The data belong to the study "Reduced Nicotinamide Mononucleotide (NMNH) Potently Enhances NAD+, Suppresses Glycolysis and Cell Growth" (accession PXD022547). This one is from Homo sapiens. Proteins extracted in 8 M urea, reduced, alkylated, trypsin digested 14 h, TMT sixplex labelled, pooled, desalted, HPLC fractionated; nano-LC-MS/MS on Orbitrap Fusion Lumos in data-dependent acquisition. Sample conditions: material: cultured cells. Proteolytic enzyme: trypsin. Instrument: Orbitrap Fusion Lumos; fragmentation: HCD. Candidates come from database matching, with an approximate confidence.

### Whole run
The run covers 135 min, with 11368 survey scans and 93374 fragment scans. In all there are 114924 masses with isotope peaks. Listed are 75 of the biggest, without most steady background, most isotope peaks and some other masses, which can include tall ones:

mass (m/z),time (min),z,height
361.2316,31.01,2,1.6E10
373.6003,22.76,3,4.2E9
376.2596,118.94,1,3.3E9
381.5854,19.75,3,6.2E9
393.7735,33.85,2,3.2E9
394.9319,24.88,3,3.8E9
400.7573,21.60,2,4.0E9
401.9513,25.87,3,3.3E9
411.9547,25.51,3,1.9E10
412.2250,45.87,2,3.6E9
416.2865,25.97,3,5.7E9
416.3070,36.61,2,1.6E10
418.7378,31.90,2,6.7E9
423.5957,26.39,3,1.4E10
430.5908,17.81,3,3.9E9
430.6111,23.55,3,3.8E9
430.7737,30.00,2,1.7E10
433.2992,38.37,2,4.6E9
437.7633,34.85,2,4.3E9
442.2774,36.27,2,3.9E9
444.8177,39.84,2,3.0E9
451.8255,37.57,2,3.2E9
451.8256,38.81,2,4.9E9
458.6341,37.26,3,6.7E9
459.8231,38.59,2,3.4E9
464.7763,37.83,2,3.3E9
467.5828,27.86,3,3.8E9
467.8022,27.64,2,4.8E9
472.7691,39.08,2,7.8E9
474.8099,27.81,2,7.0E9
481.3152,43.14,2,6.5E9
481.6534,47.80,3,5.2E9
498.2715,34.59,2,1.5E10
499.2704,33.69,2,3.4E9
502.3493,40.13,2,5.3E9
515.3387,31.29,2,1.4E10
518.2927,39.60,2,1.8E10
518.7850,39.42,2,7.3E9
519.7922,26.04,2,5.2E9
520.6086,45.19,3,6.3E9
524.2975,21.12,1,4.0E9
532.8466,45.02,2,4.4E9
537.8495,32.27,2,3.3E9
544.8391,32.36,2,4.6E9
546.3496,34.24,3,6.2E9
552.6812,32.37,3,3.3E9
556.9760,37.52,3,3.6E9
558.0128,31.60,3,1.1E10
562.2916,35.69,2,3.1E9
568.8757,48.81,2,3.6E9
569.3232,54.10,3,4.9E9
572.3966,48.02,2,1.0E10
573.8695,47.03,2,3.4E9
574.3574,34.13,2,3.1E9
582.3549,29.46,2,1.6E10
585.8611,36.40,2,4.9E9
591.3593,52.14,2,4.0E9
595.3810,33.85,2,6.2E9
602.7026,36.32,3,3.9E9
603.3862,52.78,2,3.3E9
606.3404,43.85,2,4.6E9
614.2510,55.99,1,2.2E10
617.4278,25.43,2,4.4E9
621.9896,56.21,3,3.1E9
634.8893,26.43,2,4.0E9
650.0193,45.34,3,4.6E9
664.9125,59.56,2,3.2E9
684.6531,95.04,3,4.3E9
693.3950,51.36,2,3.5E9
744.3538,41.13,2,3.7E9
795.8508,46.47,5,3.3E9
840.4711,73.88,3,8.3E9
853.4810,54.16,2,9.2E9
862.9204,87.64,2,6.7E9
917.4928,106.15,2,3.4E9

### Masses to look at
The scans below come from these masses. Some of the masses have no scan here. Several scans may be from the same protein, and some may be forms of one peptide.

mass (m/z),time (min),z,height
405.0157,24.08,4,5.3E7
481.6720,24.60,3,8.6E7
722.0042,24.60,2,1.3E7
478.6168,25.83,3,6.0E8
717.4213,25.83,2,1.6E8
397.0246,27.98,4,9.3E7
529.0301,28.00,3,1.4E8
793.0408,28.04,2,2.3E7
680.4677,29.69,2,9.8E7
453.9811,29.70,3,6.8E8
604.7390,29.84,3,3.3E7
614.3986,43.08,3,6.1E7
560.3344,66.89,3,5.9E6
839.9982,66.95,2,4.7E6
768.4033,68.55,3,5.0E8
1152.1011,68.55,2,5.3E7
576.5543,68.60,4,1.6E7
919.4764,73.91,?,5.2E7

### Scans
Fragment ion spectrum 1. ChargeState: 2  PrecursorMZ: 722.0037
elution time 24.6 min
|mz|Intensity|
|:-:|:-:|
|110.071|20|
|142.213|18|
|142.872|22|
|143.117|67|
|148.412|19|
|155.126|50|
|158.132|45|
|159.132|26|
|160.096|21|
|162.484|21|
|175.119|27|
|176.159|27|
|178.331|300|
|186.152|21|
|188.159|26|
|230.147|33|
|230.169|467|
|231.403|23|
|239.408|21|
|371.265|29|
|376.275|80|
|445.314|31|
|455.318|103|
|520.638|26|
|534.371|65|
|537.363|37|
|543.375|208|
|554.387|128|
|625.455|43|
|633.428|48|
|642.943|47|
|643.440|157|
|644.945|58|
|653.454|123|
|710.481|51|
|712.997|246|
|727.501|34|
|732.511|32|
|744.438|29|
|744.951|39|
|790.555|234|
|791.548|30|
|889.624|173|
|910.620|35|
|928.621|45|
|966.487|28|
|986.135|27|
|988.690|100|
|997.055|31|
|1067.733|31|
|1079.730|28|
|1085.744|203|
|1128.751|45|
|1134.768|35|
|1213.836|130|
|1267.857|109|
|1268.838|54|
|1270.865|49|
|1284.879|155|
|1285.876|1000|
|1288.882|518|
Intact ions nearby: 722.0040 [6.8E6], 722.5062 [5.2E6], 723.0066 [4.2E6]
Potential peptides:
1) [+229.1629]-KPVVGK[+229.1629]K[+229.1629] [toss-up, 45%]
2) K[+229.1629]PVVGK[+229.1629]K[+229.1629] [toss-up, 40%]
Explained peaks (first sequence): 230.17 -> whole tag | 713.00 -> prec-H2O²⁺ | 790.56 -> y(3) | 543.38 -> y(6)²⁺ | 1085.74 -> y(6) | 889.62 -> y(4) | 554.39 -> b(3) | 653.45 -> b(4) | 455.32 -> b(2) | 988.69 -> y(5) | 376.28 -> y(1) | 534.37 -> b(6)²⁺ | 710.48 -> b(5) | 625.46 -> a(4) | 537.36 -> b(3)-NH3 | 445.31 -> y(4)²⁺ | 1067.73 -> b(6)

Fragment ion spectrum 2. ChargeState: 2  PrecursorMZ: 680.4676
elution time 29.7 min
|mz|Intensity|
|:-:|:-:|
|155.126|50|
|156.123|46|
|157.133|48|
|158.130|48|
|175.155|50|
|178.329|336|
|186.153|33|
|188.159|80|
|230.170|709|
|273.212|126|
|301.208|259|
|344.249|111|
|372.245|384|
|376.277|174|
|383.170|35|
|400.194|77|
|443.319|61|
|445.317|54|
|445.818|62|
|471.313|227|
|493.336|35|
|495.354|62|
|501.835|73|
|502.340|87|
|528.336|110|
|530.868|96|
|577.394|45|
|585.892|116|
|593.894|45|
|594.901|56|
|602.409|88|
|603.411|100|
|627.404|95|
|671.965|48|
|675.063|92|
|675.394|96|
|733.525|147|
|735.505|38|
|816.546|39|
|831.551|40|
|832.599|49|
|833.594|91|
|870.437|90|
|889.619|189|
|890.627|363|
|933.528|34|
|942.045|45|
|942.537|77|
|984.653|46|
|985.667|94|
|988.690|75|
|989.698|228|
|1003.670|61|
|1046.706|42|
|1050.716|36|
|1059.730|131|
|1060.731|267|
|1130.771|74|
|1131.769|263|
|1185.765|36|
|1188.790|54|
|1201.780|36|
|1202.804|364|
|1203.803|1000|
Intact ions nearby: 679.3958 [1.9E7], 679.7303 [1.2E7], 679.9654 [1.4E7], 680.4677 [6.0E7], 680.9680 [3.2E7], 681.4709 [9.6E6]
Potential peptides:
1) [+229.1629]-AAVGVK[+229.1629]K[+229.1629] [near certain, 99%]
Explained peaks: 230.17 -> whole tag | 372.25 -> b(2) | 301.21 -> b(1) | 471.31 -> b(3) | 889.62 -> y(4) | 376.28 -> y(1) | 733.53 -> y(2) | 1059.73 -> y(6) | 273.21 -> a(1) | 344.25 -> a(2) | 528.34 -> b(4) | 627.40 -> b(5) | 988.69 -> y(5) | 443.32 -> a(3) | 445.32 -> y(4)²⁺ | 832.60 -> y(3) | 984.65 -> b(6)

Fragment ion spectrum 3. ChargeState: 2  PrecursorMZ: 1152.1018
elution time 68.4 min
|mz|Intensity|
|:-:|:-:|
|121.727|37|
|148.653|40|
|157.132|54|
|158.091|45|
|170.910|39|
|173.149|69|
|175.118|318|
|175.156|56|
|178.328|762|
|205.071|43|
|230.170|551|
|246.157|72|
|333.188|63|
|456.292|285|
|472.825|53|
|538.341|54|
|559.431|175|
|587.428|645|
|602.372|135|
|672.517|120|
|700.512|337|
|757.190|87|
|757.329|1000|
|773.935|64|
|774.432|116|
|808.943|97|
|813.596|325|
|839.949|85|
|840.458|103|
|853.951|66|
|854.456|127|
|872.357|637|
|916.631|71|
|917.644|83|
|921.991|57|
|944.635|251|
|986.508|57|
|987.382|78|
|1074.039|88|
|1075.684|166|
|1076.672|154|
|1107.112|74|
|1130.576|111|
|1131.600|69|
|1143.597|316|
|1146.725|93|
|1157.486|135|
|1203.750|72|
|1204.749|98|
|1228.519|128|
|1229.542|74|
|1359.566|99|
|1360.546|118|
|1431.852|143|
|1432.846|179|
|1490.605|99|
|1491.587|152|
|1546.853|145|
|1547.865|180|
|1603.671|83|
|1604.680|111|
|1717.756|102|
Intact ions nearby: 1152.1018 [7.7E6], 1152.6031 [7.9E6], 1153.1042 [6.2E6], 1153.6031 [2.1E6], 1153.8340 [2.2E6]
Potential peptides:
1) [+229.1629]-K[+229.1629]LLMMAGIDDC[+57.0215]YTSAR [near certain, 99%]
Explained peaks: 757.33 -> y(6) | 587.43 -> b(1) | 872.36 -> y(7) | 230.17 -> whole tag | 700.51 -> b(2) | 813.60 -> b(3) | 175.12 -> y(1) | 1143.60 -> prec-NH3²⁺ | 944.64 -> b(4) | 1547.87 -> b(10) iso1 | 1432.85 -> b(9) iso1 | 559.43 -> a(1) | 1075.68 -> b(5) | 1546.85 -> b(10) | 1431.85 -> b(9) | 1157.49 -> y(10) | 1228.52 -> y(11) | 854.46 -> b(11)²⁺ iso1 | 672.52 -> a(2) | 774.43 -> b(10)²⁺ iso1 | 1604.68 -> y(14) iso1 | 1359.57 -> y(12) | 1490.61 -> y(13) | 1204.75 -> b(7) iso1 | 1146.73 -> b(6) | 1603.67 -> y(14) | 987.38 -> y(8) | 1203.75 -> b(7) | 246.16 -> y(2) | 853.95 -> b(11)²⁺ | 773.94 -> b(10)²⁺ | 333.19 -> y(3) | 158.09 -> y(1)-NH3

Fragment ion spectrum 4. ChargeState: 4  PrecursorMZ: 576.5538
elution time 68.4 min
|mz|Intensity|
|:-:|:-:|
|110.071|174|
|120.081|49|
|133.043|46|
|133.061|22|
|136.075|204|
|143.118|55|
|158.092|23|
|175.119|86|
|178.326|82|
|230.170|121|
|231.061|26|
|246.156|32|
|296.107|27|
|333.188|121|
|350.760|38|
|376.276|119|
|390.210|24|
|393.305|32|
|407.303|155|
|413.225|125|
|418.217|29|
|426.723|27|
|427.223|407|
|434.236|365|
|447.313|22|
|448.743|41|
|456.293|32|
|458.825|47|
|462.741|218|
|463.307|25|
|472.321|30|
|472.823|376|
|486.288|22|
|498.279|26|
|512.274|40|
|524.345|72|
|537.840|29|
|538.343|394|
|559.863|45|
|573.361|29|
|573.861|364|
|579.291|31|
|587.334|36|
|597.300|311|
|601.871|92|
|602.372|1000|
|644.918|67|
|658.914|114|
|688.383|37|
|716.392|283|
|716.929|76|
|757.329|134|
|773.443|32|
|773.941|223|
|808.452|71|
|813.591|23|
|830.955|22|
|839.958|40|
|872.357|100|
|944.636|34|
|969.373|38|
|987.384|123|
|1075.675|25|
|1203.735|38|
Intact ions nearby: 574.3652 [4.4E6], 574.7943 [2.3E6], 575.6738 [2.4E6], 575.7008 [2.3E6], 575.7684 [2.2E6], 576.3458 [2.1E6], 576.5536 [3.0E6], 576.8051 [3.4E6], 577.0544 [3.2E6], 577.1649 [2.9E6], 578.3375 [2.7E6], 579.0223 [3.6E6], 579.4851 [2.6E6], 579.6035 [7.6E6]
The same neutral mass as scan 3, at another charge and at about the same time. Recurring here: scan 3's b(7), b(10)²⁺, y(1), y(2), y(3), y(6), y(7) and y(8).
Potential peptides:
1) [+229.1629]-K[+229.1629]LLMMAGIDDC[+57.0215]YTSAR [near certain, 99%]
Explained peaks: 602.37 -> b(7)²⁺ | 538.34 -> b(5)²⁺ | 472.82 -> b(4)²⁺ | 434.24 -> y(4) | 573.86 -> b(6)²⁺ | 597.30 -> y(5) | 773.94 -> b(10)²⁺ | 136.08 -> imm. Y | 407.30 -> b(3)²⁺ | 757.33 -> y(6) | 987.38 -> y(8) | 333.19 -> y(3) | 230.17 -> whole tag | 658.91 -> b(8)²⁺ | 872.36 -> y(7) | 175.12 -> y(1) | 133.04 -> imm. C(cam) | 969.37 -> y(8)-H2O | 1203.74 -> b(7) | 350.76 -> b(2)²⁺ | 944.64 -> b(4) | 246.16 -> y(2) | 579.29 -> y(5)-H2O | 231.06 -> int(DD) | 1075.68 -> b(5) | 158.09 -> y(1)-NH3 | 813.59 -> b(3)

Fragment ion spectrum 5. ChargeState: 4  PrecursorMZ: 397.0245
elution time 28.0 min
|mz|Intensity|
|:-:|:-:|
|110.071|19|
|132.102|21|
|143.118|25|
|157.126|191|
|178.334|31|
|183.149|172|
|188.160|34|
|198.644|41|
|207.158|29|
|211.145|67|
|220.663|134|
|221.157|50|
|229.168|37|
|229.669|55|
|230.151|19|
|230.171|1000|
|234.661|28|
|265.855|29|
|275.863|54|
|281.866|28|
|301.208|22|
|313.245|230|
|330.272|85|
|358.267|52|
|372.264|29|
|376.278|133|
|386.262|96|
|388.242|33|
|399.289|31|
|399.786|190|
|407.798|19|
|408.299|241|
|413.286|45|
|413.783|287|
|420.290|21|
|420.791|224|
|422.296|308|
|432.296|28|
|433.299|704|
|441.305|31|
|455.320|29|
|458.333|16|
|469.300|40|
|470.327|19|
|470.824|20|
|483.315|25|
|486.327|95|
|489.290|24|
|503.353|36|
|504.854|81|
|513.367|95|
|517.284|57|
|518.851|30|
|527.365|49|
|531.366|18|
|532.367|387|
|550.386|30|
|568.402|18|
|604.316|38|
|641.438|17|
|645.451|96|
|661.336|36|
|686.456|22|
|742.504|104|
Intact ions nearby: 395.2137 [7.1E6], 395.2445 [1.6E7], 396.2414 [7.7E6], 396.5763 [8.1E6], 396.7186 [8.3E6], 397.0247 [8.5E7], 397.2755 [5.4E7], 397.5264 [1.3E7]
Potential peptides:
1) QK[+229.1629]K[+229.1629]PLVGK[+229.1629] [near certain, 99%]
Explained peaks: 230.17 -> whole tag | 433.30 -> y(2) | 532.37 -> y(3) | 422.30 -> b(3)²⁺ | 413.78 -> b(3)-NH3²⁺ | 376.28 -> y(1) | 742.50 -> y(5) | 645.45 -> y(4) | 486.33 -> b(2) | 358.27 -> y(1)-H2O | 527.37 -> b(5)²⁺ | 413.29 -> b(3)-H2O²⁺ | 469.30 -> b(2)-NH3 | 518.85 -> b(5)-NH3²⁺ | 550.39 -> y(6)²⁺ | 234.66 -> b(2)-H2O²⁺ | 281.87 -> b(3)³⁺ | 470.82 -> b(4)²⁺ | 568.40 -> int(K[+229.1629]PL) | 458.33 -> a(2)

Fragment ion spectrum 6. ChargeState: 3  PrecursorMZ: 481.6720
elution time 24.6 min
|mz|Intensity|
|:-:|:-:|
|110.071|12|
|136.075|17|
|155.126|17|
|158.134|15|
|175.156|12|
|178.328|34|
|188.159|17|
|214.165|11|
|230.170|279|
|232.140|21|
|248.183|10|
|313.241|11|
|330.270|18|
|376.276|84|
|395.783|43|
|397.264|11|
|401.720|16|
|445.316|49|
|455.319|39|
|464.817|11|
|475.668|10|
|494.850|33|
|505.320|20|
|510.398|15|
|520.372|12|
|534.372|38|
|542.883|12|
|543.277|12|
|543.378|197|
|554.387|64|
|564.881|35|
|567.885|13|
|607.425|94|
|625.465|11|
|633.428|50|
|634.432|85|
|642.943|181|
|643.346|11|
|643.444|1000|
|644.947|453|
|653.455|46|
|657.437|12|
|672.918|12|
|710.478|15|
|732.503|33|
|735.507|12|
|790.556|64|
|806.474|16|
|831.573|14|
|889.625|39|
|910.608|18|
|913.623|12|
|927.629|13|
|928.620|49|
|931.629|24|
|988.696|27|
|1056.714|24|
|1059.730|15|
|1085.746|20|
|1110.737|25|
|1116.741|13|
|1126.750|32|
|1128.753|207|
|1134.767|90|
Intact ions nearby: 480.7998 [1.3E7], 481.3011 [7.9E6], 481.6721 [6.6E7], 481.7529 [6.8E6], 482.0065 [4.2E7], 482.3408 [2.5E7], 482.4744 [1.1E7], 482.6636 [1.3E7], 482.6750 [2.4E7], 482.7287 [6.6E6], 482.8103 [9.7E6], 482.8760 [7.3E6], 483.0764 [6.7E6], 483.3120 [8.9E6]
Potential peptides:
1) K[+229.1629]PVVGK[+229.1629]K[+229.1629] [likely, 80%]
2) [+229.1629]-KPVVGK[+229.1629]K[+229.1629] [long shot, 5%]
Explained peaks (first sequence): 230.17 -> whole tag | 543.38 -> y(6)²⁺ | 376.28 -> y(1) | 790.56 -> y(3) | 554.39 -> b(3) | 445.32 -> y(4)²⁺ | 653.46 -> b(4) | 395.78 -> y(3)²⁺ | 889.63 -> y(4) | 455.32 -> b(2) | 534.37 -> b(6)²⁺ | 494.85 -> y(5)²⁺ | 988.70 -> y(5) | 1085.75 -> y(6) | 330.27 -> a(1) | 710.48 -> b(5) | 625.47 -> a(4) | 475.67 -> prec-H2O³⁺

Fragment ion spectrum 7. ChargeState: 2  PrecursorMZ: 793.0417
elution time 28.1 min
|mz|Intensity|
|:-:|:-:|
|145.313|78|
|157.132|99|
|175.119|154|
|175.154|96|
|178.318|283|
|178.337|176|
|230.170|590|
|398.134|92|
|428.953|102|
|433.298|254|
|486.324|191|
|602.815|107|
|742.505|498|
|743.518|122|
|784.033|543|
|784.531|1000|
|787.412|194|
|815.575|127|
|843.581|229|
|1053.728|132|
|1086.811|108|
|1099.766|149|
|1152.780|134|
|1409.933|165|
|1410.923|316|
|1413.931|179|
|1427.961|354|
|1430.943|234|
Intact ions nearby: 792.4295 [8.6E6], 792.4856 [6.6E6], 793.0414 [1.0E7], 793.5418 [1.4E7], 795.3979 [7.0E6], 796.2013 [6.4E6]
The same neutral mass as scan 5, at another charge and at about the same time. Recurring here: scan 5's b(2), y(2) and y(5).
Potential peptides:
1) QK[+229.1629]K[+229.1629]PLVGK[+229.1629] [very likely, 90%]
Explained peaks: 784.53 -> prec-NH3²⁺ | 230.17 -> whole tag | 784.03 -> prec-H2O²⁺ | 742.51 -> y(5) | 433.30 -> y(2) | 843.58 -> b(3) | 486.32 -> b(2) | 1099.77 -> y(6) | 1152.78 -> b(6) | 1053.73 -> b(5) | 815.58 -> a(3)

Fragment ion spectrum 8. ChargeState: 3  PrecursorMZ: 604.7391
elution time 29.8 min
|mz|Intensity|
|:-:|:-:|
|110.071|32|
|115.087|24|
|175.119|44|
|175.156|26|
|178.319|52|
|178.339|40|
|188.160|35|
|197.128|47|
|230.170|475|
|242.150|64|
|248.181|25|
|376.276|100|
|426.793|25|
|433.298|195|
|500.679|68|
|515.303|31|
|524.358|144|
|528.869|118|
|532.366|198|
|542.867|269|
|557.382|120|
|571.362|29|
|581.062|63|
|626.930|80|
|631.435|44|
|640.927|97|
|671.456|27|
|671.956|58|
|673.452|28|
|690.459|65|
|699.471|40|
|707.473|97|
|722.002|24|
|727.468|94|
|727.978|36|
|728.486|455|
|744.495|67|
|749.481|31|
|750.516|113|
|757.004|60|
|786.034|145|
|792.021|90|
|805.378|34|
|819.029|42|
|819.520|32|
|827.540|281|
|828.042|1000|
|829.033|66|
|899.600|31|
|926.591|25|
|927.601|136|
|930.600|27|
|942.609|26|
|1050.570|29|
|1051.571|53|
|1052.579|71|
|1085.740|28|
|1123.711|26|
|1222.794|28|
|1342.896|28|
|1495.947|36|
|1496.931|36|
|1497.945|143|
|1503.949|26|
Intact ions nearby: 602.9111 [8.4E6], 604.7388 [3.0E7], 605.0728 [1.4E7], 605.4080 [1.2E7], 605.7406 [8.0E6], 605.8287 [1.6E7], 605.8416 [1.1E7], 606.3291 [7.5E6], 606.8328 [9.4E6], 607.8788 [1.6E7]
Potential peptides:
1) AAVAGK[+229.1629]K[+229.1629]PVVGK[+229.1629] [near certain, 99%]
Explained peaks: 230.17 -> whole tag | 728.49 -> y(5) | 542.87 -> b(7)²⁺ | 532.37 -> y(3) | 433.30 -> y(2) | 786.03 -> y(9)²⁺ | 524.36 -> y(9)³⁺ | 557.38 -> y(10)³⁺ | 750.52 -> y(8)²⁺ | 376.28 -> y(1) | 640.93 -> b(9)²⁺ | 727.47 -> b(6) | 690.46 -> b(10)²⁺ | 242.15 -> b(3) | 581.06 -> y(11)³⁺ | 631.44 -> y(4) | 699.47 -> a(6) | 1085.74 -> y(6) | 722.00 -> y(7)²⁺ | 115.09 -> a(2)

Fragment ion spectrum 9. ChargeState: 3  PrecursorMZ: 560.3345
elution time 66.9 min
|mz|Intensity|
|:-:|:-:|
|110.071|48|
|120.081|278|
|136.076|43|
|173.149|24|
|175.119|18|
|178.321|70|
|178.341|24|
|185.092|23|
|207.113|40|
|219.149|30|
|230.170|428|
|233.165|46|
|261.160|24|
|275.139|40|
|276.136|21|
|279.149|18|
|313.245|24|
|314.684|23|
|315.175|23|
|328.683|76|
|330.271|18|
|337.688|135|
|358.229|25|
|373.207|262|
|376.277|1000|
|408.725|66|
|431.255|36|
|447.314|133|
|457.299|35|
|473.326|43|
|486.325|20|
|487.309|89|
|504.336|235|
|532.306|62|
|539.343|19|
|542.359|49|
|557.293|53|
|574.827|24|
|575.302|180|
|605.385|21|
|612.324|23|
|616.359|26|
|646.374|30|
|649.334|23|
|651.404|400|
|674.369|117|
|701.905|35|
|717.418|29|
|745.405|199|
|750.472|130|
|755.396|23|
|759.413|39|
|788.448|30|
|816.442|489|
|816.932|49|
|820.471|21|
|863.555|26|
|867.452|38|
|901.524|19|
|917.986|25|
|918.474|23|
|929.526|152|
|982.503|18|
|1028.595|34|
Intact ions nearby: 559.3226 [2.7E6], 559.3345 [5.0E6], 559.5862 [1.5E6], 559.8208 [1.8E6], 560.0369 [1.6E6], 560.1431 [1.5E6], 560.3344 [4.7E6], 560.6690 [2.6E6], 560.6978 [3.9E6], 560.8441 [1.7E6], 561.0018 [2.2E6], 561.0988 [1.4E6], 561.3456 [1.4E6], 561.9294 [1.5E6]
Potential peptides:
1) [+229.1629]-SGNSVAALVFQK[+229.1629] [near certain, 99%]
Explained peaks: 376.28 -> y(1) | 816.44 -> b(7) | 230.17 -> whole tag | 651.40 -> y(3) | 120.08 -> imm. F | 504.34 -> y(2) | 745.41 -> b(6) | 575.30 -> b(4) | 929.53 -> b(8) | 750.47 -> y(4) | 674.37 -> b(5) | 487.31 -> y(2)-NH3 | 557.29 -> b(4)-H2O | 1028.60 -> b(9) | 646.37 -> a(5) | 788.45 -> a(7) | 863.56 -> y(5) | 276.14 -> int(FQ) | 486.33 -> y(2)-H2O

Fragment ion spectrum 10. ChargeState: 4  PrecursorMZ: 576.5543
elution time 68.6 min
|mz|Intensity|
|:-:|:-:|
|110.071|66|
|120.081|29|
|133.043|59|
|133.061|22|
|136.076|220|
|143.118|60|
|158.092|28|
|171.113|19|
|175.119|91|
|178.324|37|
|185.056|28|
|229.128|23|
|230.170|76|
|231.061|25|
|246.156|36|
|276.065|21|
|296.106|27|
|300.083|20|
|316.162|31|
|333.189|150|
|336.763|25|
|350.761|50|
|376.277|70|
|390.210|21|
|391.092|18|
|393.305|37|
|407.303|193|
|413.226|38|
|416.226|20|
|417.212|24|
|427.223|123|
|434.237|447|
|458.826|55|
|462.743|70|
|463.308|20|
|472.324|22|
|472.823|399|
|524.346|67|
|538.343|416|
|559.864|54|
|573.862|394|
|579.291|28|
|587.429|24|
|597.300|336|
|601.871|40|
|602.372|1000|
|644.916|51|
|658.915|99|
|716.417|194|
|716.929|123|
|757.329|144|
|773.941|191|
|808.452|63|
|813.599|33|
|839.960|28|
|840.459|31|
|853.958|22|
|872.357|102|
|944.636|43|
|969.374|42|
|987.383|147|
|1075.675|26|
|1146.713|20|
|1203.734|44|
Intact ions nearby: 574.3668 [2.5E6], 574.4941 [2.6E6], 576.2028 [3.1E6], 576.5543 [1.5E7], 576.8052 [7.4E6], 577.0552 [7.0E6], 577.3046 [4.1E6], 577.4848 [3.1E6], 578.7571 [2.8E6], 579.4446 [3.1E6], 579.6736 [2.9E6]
Same neutral mass as scan 3, in a different charge state and at about the same time. The peaks in common include that scan's b(10)²⁺, b(11)²⁺, y(1), y(2), y(3), y(6), y(7) and y(8).
Potential peptides:
1) [+229.1629]-K[+229.1629]LLMMAGIDDC[+57.0215]YTSAR [near certain, 99%]
Explained peaks: 602.37 -> b(7)²⁺ | 434.24 -> y(4) | 538.34 -> b(5)²⁺ | 472.82 -> b(4)²⁺ | 573.86 -> b(6)²⁺ | 597.30 -> y(5) | 136.08 -> imm. Y | 407.30 -> b(3)²⁺ | 773.94 -> b(10)²⁺ | 333.19 -> y(3) | 987.38 -> y(8) | 757.33 -> y(6) | 872.36 -> y(7) | 658.92 -> b(8)²⁺ | 175.12 -> y(1) | 230.17 -> whole tag | 143.12 -> int(GI-CO) | 133.04 -> imm. C(cam) | 350.76 -> b(2)²⁺ | 1203.73 -> b(7) | 944.64 -> b(4) | 969.37 -> y(8)-H2O | 246.16 -> y(2) | 813.60 -> b(3) | 316.16 -> y(3)-NH3 | 158.09 -> y(1)-NH3 | 579.29 -> y(5)-H2O | 1075.68 -> b(5) | 231.06 -> int(DD) | 417.21 -> y(4)-NH3 | 587.43 -> b(1) | 229.13 -> y(2)-NH3 | 853.96 -> b(11)²⁺ | 276.07 -> int(DC[+57.0215]) | 416.23 -> y(4)-H2O | 1146.71 -> b(6) | 171.11 -> int(GI) | 391.09 -> int(DDC[+57.0215])

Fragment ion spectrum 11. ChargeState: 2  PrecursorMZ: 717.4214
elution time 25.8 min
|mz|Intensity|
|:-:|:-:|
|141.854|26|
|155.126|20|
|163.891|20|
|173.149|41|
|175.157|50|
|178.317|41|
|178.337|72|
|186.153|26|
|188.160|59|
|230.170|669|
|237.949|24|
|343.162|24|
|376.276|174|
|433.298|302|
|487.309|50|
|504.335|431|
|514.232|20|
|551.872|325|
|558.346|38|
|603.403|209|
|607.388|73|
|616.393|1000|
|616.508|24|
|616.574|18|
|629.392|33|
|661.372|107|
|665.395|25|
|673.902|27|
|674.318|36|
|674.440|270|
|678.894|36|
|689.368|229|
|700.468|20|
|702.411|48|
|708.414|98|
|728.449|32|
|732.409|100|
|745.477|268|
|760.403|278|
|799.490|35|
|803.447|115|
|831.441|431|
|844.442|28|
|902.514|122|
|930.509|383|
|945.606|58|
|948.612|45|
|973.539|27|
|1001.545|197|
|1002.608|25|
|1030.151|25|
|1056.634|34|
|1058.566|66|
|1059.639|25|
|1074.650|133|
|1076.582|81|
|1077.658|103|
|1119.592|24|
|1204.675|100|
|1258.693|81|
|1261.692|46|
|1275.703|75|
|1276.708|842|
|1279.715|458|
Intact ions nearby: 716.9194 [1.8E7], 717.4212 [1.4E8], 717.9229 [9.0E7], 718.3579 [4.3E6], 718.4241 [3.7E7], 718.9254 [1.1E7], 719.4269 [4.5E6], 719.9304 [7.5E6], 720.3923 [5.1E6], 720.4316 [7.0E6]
Potential peptides:
1) SDEK[+229.1629]AAVAGK[+229.1629] [near certain, 99%]
Explained peaks: 616.39 -> y(8)²⁺ | 230.17 -> whole tag | 831.44 -> b(6) | 504.34 -> y(3) | 930.51 -> b(7) | 551.87 -> y(7)²⁺ | 433.30 -> y(2) | 760.40 -> b(5) | 674.44 -> y(5) | 745.48 -> y(6) | 689.37 -> b(4) | 603.40 -> y(4) | 1001.55 -> b(8) | 376.28 -> y(1) | 902.51 -> a(7) | 803.45 -> a(6) | 661.37 -> a(4) | 732.41 -> a(5) | 708.41 -> prec-H2O²⁺ | 607.39 -> y(8)-H2O²⁺ | 1058.57 -> b(9) | 487.31 -> y(3)-NH3 | 558.35 -> int(EK[+229.1629]A) | 728.45 -> y(6)-NH3 | 673.90 -> y(9)²⁺ | 665.40 -> y(9)-NH3²⁺

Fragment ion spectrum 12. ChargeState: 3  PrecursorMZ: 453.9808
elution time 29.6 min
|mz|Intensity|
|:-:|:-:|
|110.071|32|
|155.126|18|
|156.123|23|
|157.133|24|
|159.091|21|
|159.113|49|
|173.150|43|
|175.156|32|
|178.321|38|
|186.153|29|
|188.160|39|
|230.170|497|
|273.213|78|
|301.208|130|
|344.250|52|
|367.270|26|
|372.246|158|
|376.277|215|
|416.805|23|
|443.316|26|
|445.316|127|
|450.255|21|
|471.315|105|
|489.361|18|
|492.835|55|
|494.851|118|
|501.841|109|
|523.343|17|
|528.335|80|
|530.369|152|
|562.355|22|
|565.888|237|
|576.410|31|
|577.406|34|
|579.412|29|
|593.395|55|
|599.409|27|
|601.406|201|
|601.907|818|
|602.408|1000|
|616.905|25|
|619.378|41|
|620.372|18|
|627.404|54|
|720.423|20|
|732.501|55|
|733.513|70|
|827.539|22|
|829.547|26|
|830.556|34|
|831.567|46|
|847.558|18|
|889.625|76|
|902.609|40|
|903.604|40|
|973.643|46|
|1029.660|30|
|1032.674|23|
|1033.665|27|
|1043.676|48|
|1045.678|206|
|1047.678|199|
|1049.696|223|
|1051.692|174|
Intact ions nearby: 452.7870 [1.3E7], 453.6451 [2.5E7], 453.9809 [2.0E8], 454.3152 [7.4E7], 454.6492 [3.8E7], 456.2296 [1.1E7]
The same neutral mass as scan 2, in a different charge state and at about the same time. Recurring here: scan 2's b(1), b(2), b(3), b(4), b(5), y(1), y(4) and y(4)²⁺.
Potential peptides:
1) [+229.1629]-AAVGVK[+229.1629]K[+229.1629] [near certain, 99%]
Explained peaks: 230.17 -> whole tag | 376.28 -> y(1) | 372.25 -> b(2) | 530.37 -> y(6)²⁺ | 301.21 -> b(1) | 445.32 -> y(4)²⁺ | 494.85 -> y(5)²⁺ | 471.32 -> b(3) | 528.34 -> b(4) | 273.21 -> a(1) | 889.63 -> y(4) | 492.84 -> b(6)²⁺ | 627.40 -> b(5) | 344.25 -> a(2) | 599.41 -> a(5) | 443.32 -> a(3) | 367.27 -> y(2)²⁺ | 416.81 -> y(3)²⁺

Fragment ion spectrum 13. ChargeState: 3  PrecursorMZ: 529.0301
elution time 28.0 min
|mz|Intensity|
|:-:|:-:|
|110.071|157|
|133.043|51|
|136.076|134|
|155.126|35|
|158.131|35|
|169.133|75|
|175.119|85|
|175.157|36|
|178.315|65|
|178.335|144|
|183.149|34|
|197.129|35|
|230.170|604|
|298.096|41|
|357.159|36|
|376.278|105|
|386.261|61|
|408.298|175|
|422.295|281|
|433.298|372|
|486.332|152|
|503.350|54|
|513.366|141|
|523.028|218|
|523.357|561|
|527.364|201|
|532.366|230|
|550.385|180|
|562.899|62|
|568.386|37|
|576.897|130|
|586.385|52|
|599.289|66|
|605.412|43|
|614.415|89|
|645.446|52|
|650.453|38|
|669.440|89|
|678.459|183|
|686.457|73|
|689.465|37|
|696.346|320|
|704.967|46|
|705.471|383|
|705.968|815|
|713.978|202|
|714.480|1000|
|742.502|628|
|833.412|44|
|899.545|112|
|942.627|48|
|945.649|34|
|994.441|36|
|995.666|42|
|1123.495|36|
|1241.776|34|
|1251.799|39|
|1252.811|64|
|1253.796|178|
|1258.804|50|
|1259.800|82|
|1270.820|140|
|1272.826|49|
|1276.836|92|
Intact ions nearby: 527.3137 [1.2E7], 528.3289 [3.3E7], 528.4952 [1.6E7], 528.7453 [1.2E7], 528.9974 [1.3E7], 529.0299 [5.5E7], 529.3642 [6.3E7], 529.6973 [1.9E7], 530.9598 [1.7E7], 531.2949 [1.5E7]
Same neutral mass as scan 5, in a different charge state and at about the same time. Recurring here: scan 5's b(3)²⁺, b(5)²⁺, y(1), y(2), y(3), y(4), y(5) and y(6)²⁺.
Potential peptides:
1) QK[+229.1629]K[+229.1629]PLVGK[+229.1629] [very likely, 95%]
Explained peaks: 742.50 -> y(5) | 230.17 -> whole tag | 523.36 -> prec-NH3³⁺ | 433.30 -> y(2) | 422.30 -> b(3)²⁺ | 532.37 -> y(3) | 523.03 -> prec-H2O³⁺ | 527.36 -> b(5)²⁺ | 550.39 -> y(6)²⁺ | 576.90 -> b(6)²⁺ | 376.28 -> y(1) | 645.45 -> y(4) | 605.41 -> b(7)²⁺ | 568.39 -> b(6)-NH3²⁺

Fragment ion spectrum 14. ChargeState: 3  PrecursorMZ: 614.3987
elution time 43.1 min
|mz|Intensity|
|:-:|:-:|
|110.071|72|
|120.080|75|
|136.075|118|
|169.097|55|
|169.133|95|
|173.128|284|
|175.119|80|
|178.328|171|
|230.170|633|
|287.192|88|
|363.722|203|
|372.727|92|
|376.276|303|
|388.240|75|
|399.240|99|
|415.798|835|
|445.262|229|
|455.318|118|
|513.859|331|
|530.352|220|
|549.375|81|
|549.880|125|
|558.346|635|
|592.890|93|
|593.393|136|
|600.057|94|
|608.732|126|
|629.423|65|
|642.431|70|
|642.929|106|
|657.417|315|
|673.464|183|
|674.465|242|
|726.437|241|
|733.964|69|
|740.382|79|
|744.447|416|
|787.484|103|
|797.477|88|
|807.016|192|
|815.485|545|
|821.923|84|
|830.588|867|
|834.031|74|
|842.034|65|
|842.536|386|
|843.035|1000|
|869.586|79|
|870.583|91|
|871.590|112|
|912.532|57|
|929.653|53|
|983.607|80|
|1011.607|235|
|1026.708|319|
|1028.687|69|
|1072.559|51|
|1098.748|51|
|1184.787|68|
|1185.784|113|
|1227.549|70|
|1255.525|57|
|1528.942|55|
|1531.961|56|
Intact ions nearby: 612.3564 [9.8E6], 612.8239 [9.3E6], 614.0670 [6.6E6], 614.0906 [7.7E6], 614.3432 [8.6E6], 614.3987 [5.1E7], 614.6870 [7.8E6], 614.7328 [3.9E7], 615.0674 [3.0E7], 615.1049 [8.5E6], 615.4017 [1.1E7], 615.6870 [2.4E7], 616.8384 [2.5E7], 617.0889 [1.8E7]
Potential peptides:
1) [+229.1629]-GTGIVSAPVPK[+229.1629]K[+229.1629] [near certain, 99%]
Explained peaks: 830.59 -> y(3) | 415.80 -> y(3)²⁺ | 558.35 -> b(4) | 230.17 -> whole tag | 815.49 -> b(7) | 744.45 -> b(6) | 513.86 -> y(5)²⁺ | 1026.71 -> y(5) | 657.42 -> b(5) | 376.28 -> y(1) | 726.44 -> b(6)-H2O | 1011.61 -> b(9) | 445.26 -> b(3) | 530.35 -> a(4) | 593.39 -> y(7)²⁺ iso1 | 455.32 -> int(PK[+229.1629]) | 642.93 -> y(8)²⁺ iso1 | 787.48 -> a(7) | 592.89 -> y(7)²⁺ | 287.19 -> b(1) | 797.48 -> b(7)-H2O | 549.38 -> y(6)²⁺ | 983.61 -> a(9) | 388.24 -> b(2) | 642.43 -> y(8)²⁺ | 1184.79 -> y(7) | 629.42 -> a(5) | 912.53 -> b(8) | 169.10 -> int(AP) | 929.65 -> y(4)

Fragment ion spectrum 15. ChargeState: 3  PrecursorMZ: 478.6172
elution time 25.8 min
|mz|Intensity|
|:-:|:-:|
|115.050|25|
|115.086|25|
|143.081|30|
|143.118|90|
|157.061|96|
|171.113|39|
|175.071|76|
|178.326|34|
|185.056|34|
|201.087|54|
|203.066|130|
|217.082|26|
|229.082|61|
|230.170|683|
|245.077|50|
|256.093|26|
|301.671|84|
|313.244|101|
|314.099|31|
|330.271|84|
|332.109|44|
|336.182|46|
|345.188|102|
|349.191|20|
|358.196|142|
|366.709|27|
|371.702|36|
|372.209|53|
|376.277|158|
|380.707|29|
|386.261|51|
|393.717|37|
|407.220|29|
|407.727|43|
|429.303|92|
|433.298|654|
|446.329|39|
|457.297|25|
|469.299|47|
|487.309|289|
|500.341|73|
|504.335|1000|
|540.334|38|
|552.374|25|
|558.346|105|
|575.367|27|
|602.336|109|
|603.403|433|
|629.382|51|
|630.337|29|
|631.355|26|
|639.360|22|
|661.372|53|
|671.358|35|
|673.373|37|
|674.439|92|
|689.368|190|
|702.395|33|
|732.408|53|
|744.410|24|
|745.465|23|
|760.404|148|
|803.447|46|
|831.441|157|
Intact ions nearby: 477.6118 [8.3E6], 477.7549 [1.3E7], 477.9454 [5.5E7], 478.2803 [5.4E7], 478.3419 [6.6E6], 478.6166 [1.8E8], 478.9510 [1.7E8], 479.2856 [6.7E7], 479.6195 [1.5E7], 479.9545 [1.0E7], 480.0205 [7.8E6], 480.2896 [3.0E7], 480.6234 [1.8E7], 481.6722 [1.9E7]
Same neutral mass as scan 11, in a different charge state and at about the same time. Shared peaks include that scan's b(4), b(5), b(6), y(1), y(2), y(3), y(4) and y(5).
Potential peptides:
1) SDEK[+229.1629]AAVAGK[+229.1629] [near certain, 99%]
Explained peaks: 504.34 -> y(3) | 230.17 -> whole tag | 433.30 -> y(2) | 603.40 -> y(4) | 487.31 -> y(3)-NH3 | 689.37 -> b(4) | 376.28 -> y(1) | 831.44 -> b(6) | 760.40 -> b(5) | 203.07 -> b(2) | 602.34 -> int(DEK[+229.1629]) | 558.35 -> int(EK[+229.1629]A) | 345.19 -> b(4)²⁺ | 674.44 -> y(5) | 429.30 -> int(K[+229.1629]A) | 143.12 -> int(AV-CO) | 175.07 -> a(2) | 500.34 -> int(K[+229.1629]AA) | 732.41 -> a(5) | 661.37 -> a(4) | 629.38 -> int(EK[+229.1629]AA) | 245.08 -> int(DE) | 803.45 -> a(6) | 336.18 -> b(4)-H2O²⁺ | 332.11 -> b(3) | 171.11 -> int(AV) | 540.33 -> int(EK[+229.1629]A-H2O) | 673.37 -> int(DEK[+229.1629]A) | 371.70 -> b(5)-H2O²⁺ | 671.36 -> b(4)-H2O | 185.06 -> b(2)-H2O | 314.10 -> b(3)-H2O | 143.08 -> int(AA) | 380.71 -> b(5)²⁺ | 407.22 -> b(6)-H2O²⁺ | 217.08 -> int(DE-CO) | 115.09 -> int(AA-CO)

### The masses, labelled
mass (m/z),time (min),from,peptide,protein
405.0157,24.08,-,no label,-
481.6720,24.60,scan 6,K[+229.1629]PVVGK[+229.1629]K[+229.1629] (site uncertain),RPL4
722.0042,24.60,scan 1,[+229.1629]-KPVVGK[+229.1629]K[+229.1629] (site uncertain),RPL4
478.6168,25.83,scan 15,SDEK[+229.1629]AAVAGK[+229.1629],RPL4
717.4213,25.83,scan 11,SDEK[+229.1629]AAVAGK[+229.1629],RPL4
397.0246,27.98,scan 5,QK[+229.1629]K[+229.1629]PLVGK[+229.1629],RPL4
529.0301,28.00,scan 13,QK[+229.1629]K[+229.1629]PLVGK[+229.1629],RPL4
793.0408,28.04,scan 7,QK[+229.1629]K[+229.1629]PLVGK[+229.1629],RPL4
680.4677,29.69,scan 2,[+229.1629]-AAVGVK[+229.1629]K[+229.1629],RPL4
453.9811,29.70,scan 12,[+229.1629]-AAVGVK[+229.1629]K[+229.1629],RPL4
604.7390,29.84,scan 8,AAVAGK[+229.1629]K[+229.1629]PVVGK[+229.1629],RPL4
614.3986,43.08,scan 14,[+229.1629]-GTGIVSAPVPK[+229.1629]K[+229.1629],RPS2
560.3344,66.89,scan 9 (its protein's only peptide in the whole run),[+229.1629]-SGNSVAALVFQK[+229.1629],EEF1AKMT2 (rests on one peptide)
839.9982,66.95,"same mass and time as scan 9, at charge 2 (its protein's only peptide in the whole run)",[+229.1629]-SGNSVAALVFQK[+229.1629],EEF1AKMT2 (rests on one peptide)
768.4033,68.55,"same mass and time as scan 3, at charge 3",[+229.1629]-K[+229.1629]LLMMAGIDDC[+57.0215]YTSAR,RPS2
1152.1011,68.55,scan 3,[+229.1629]-K[+229.1629]LLMMAGIDDC[+57.0215]YTSAR,RPS2
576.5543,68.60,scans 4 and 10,[+229.1629]-K[+229.1629]LLMMAGIDDC[+57.0215]YTSAR,RPS2
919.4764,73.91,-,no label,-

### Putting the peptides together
- Scans 1, 2, 5, 6, 7, 8, 11, 12, 13 and 15: 5 peptides of Large ribosomal subunit protein uL4 (RPL4, P36578). These scans cover residues 365-381 and 385-399 of its 427 residues.
- Scans 3, 4, 10 and 14: 2 peptides of Small ribosomal subunit protein uS5 (RPS2, P15880). These scans cover residues 201-227 of its 293 residues.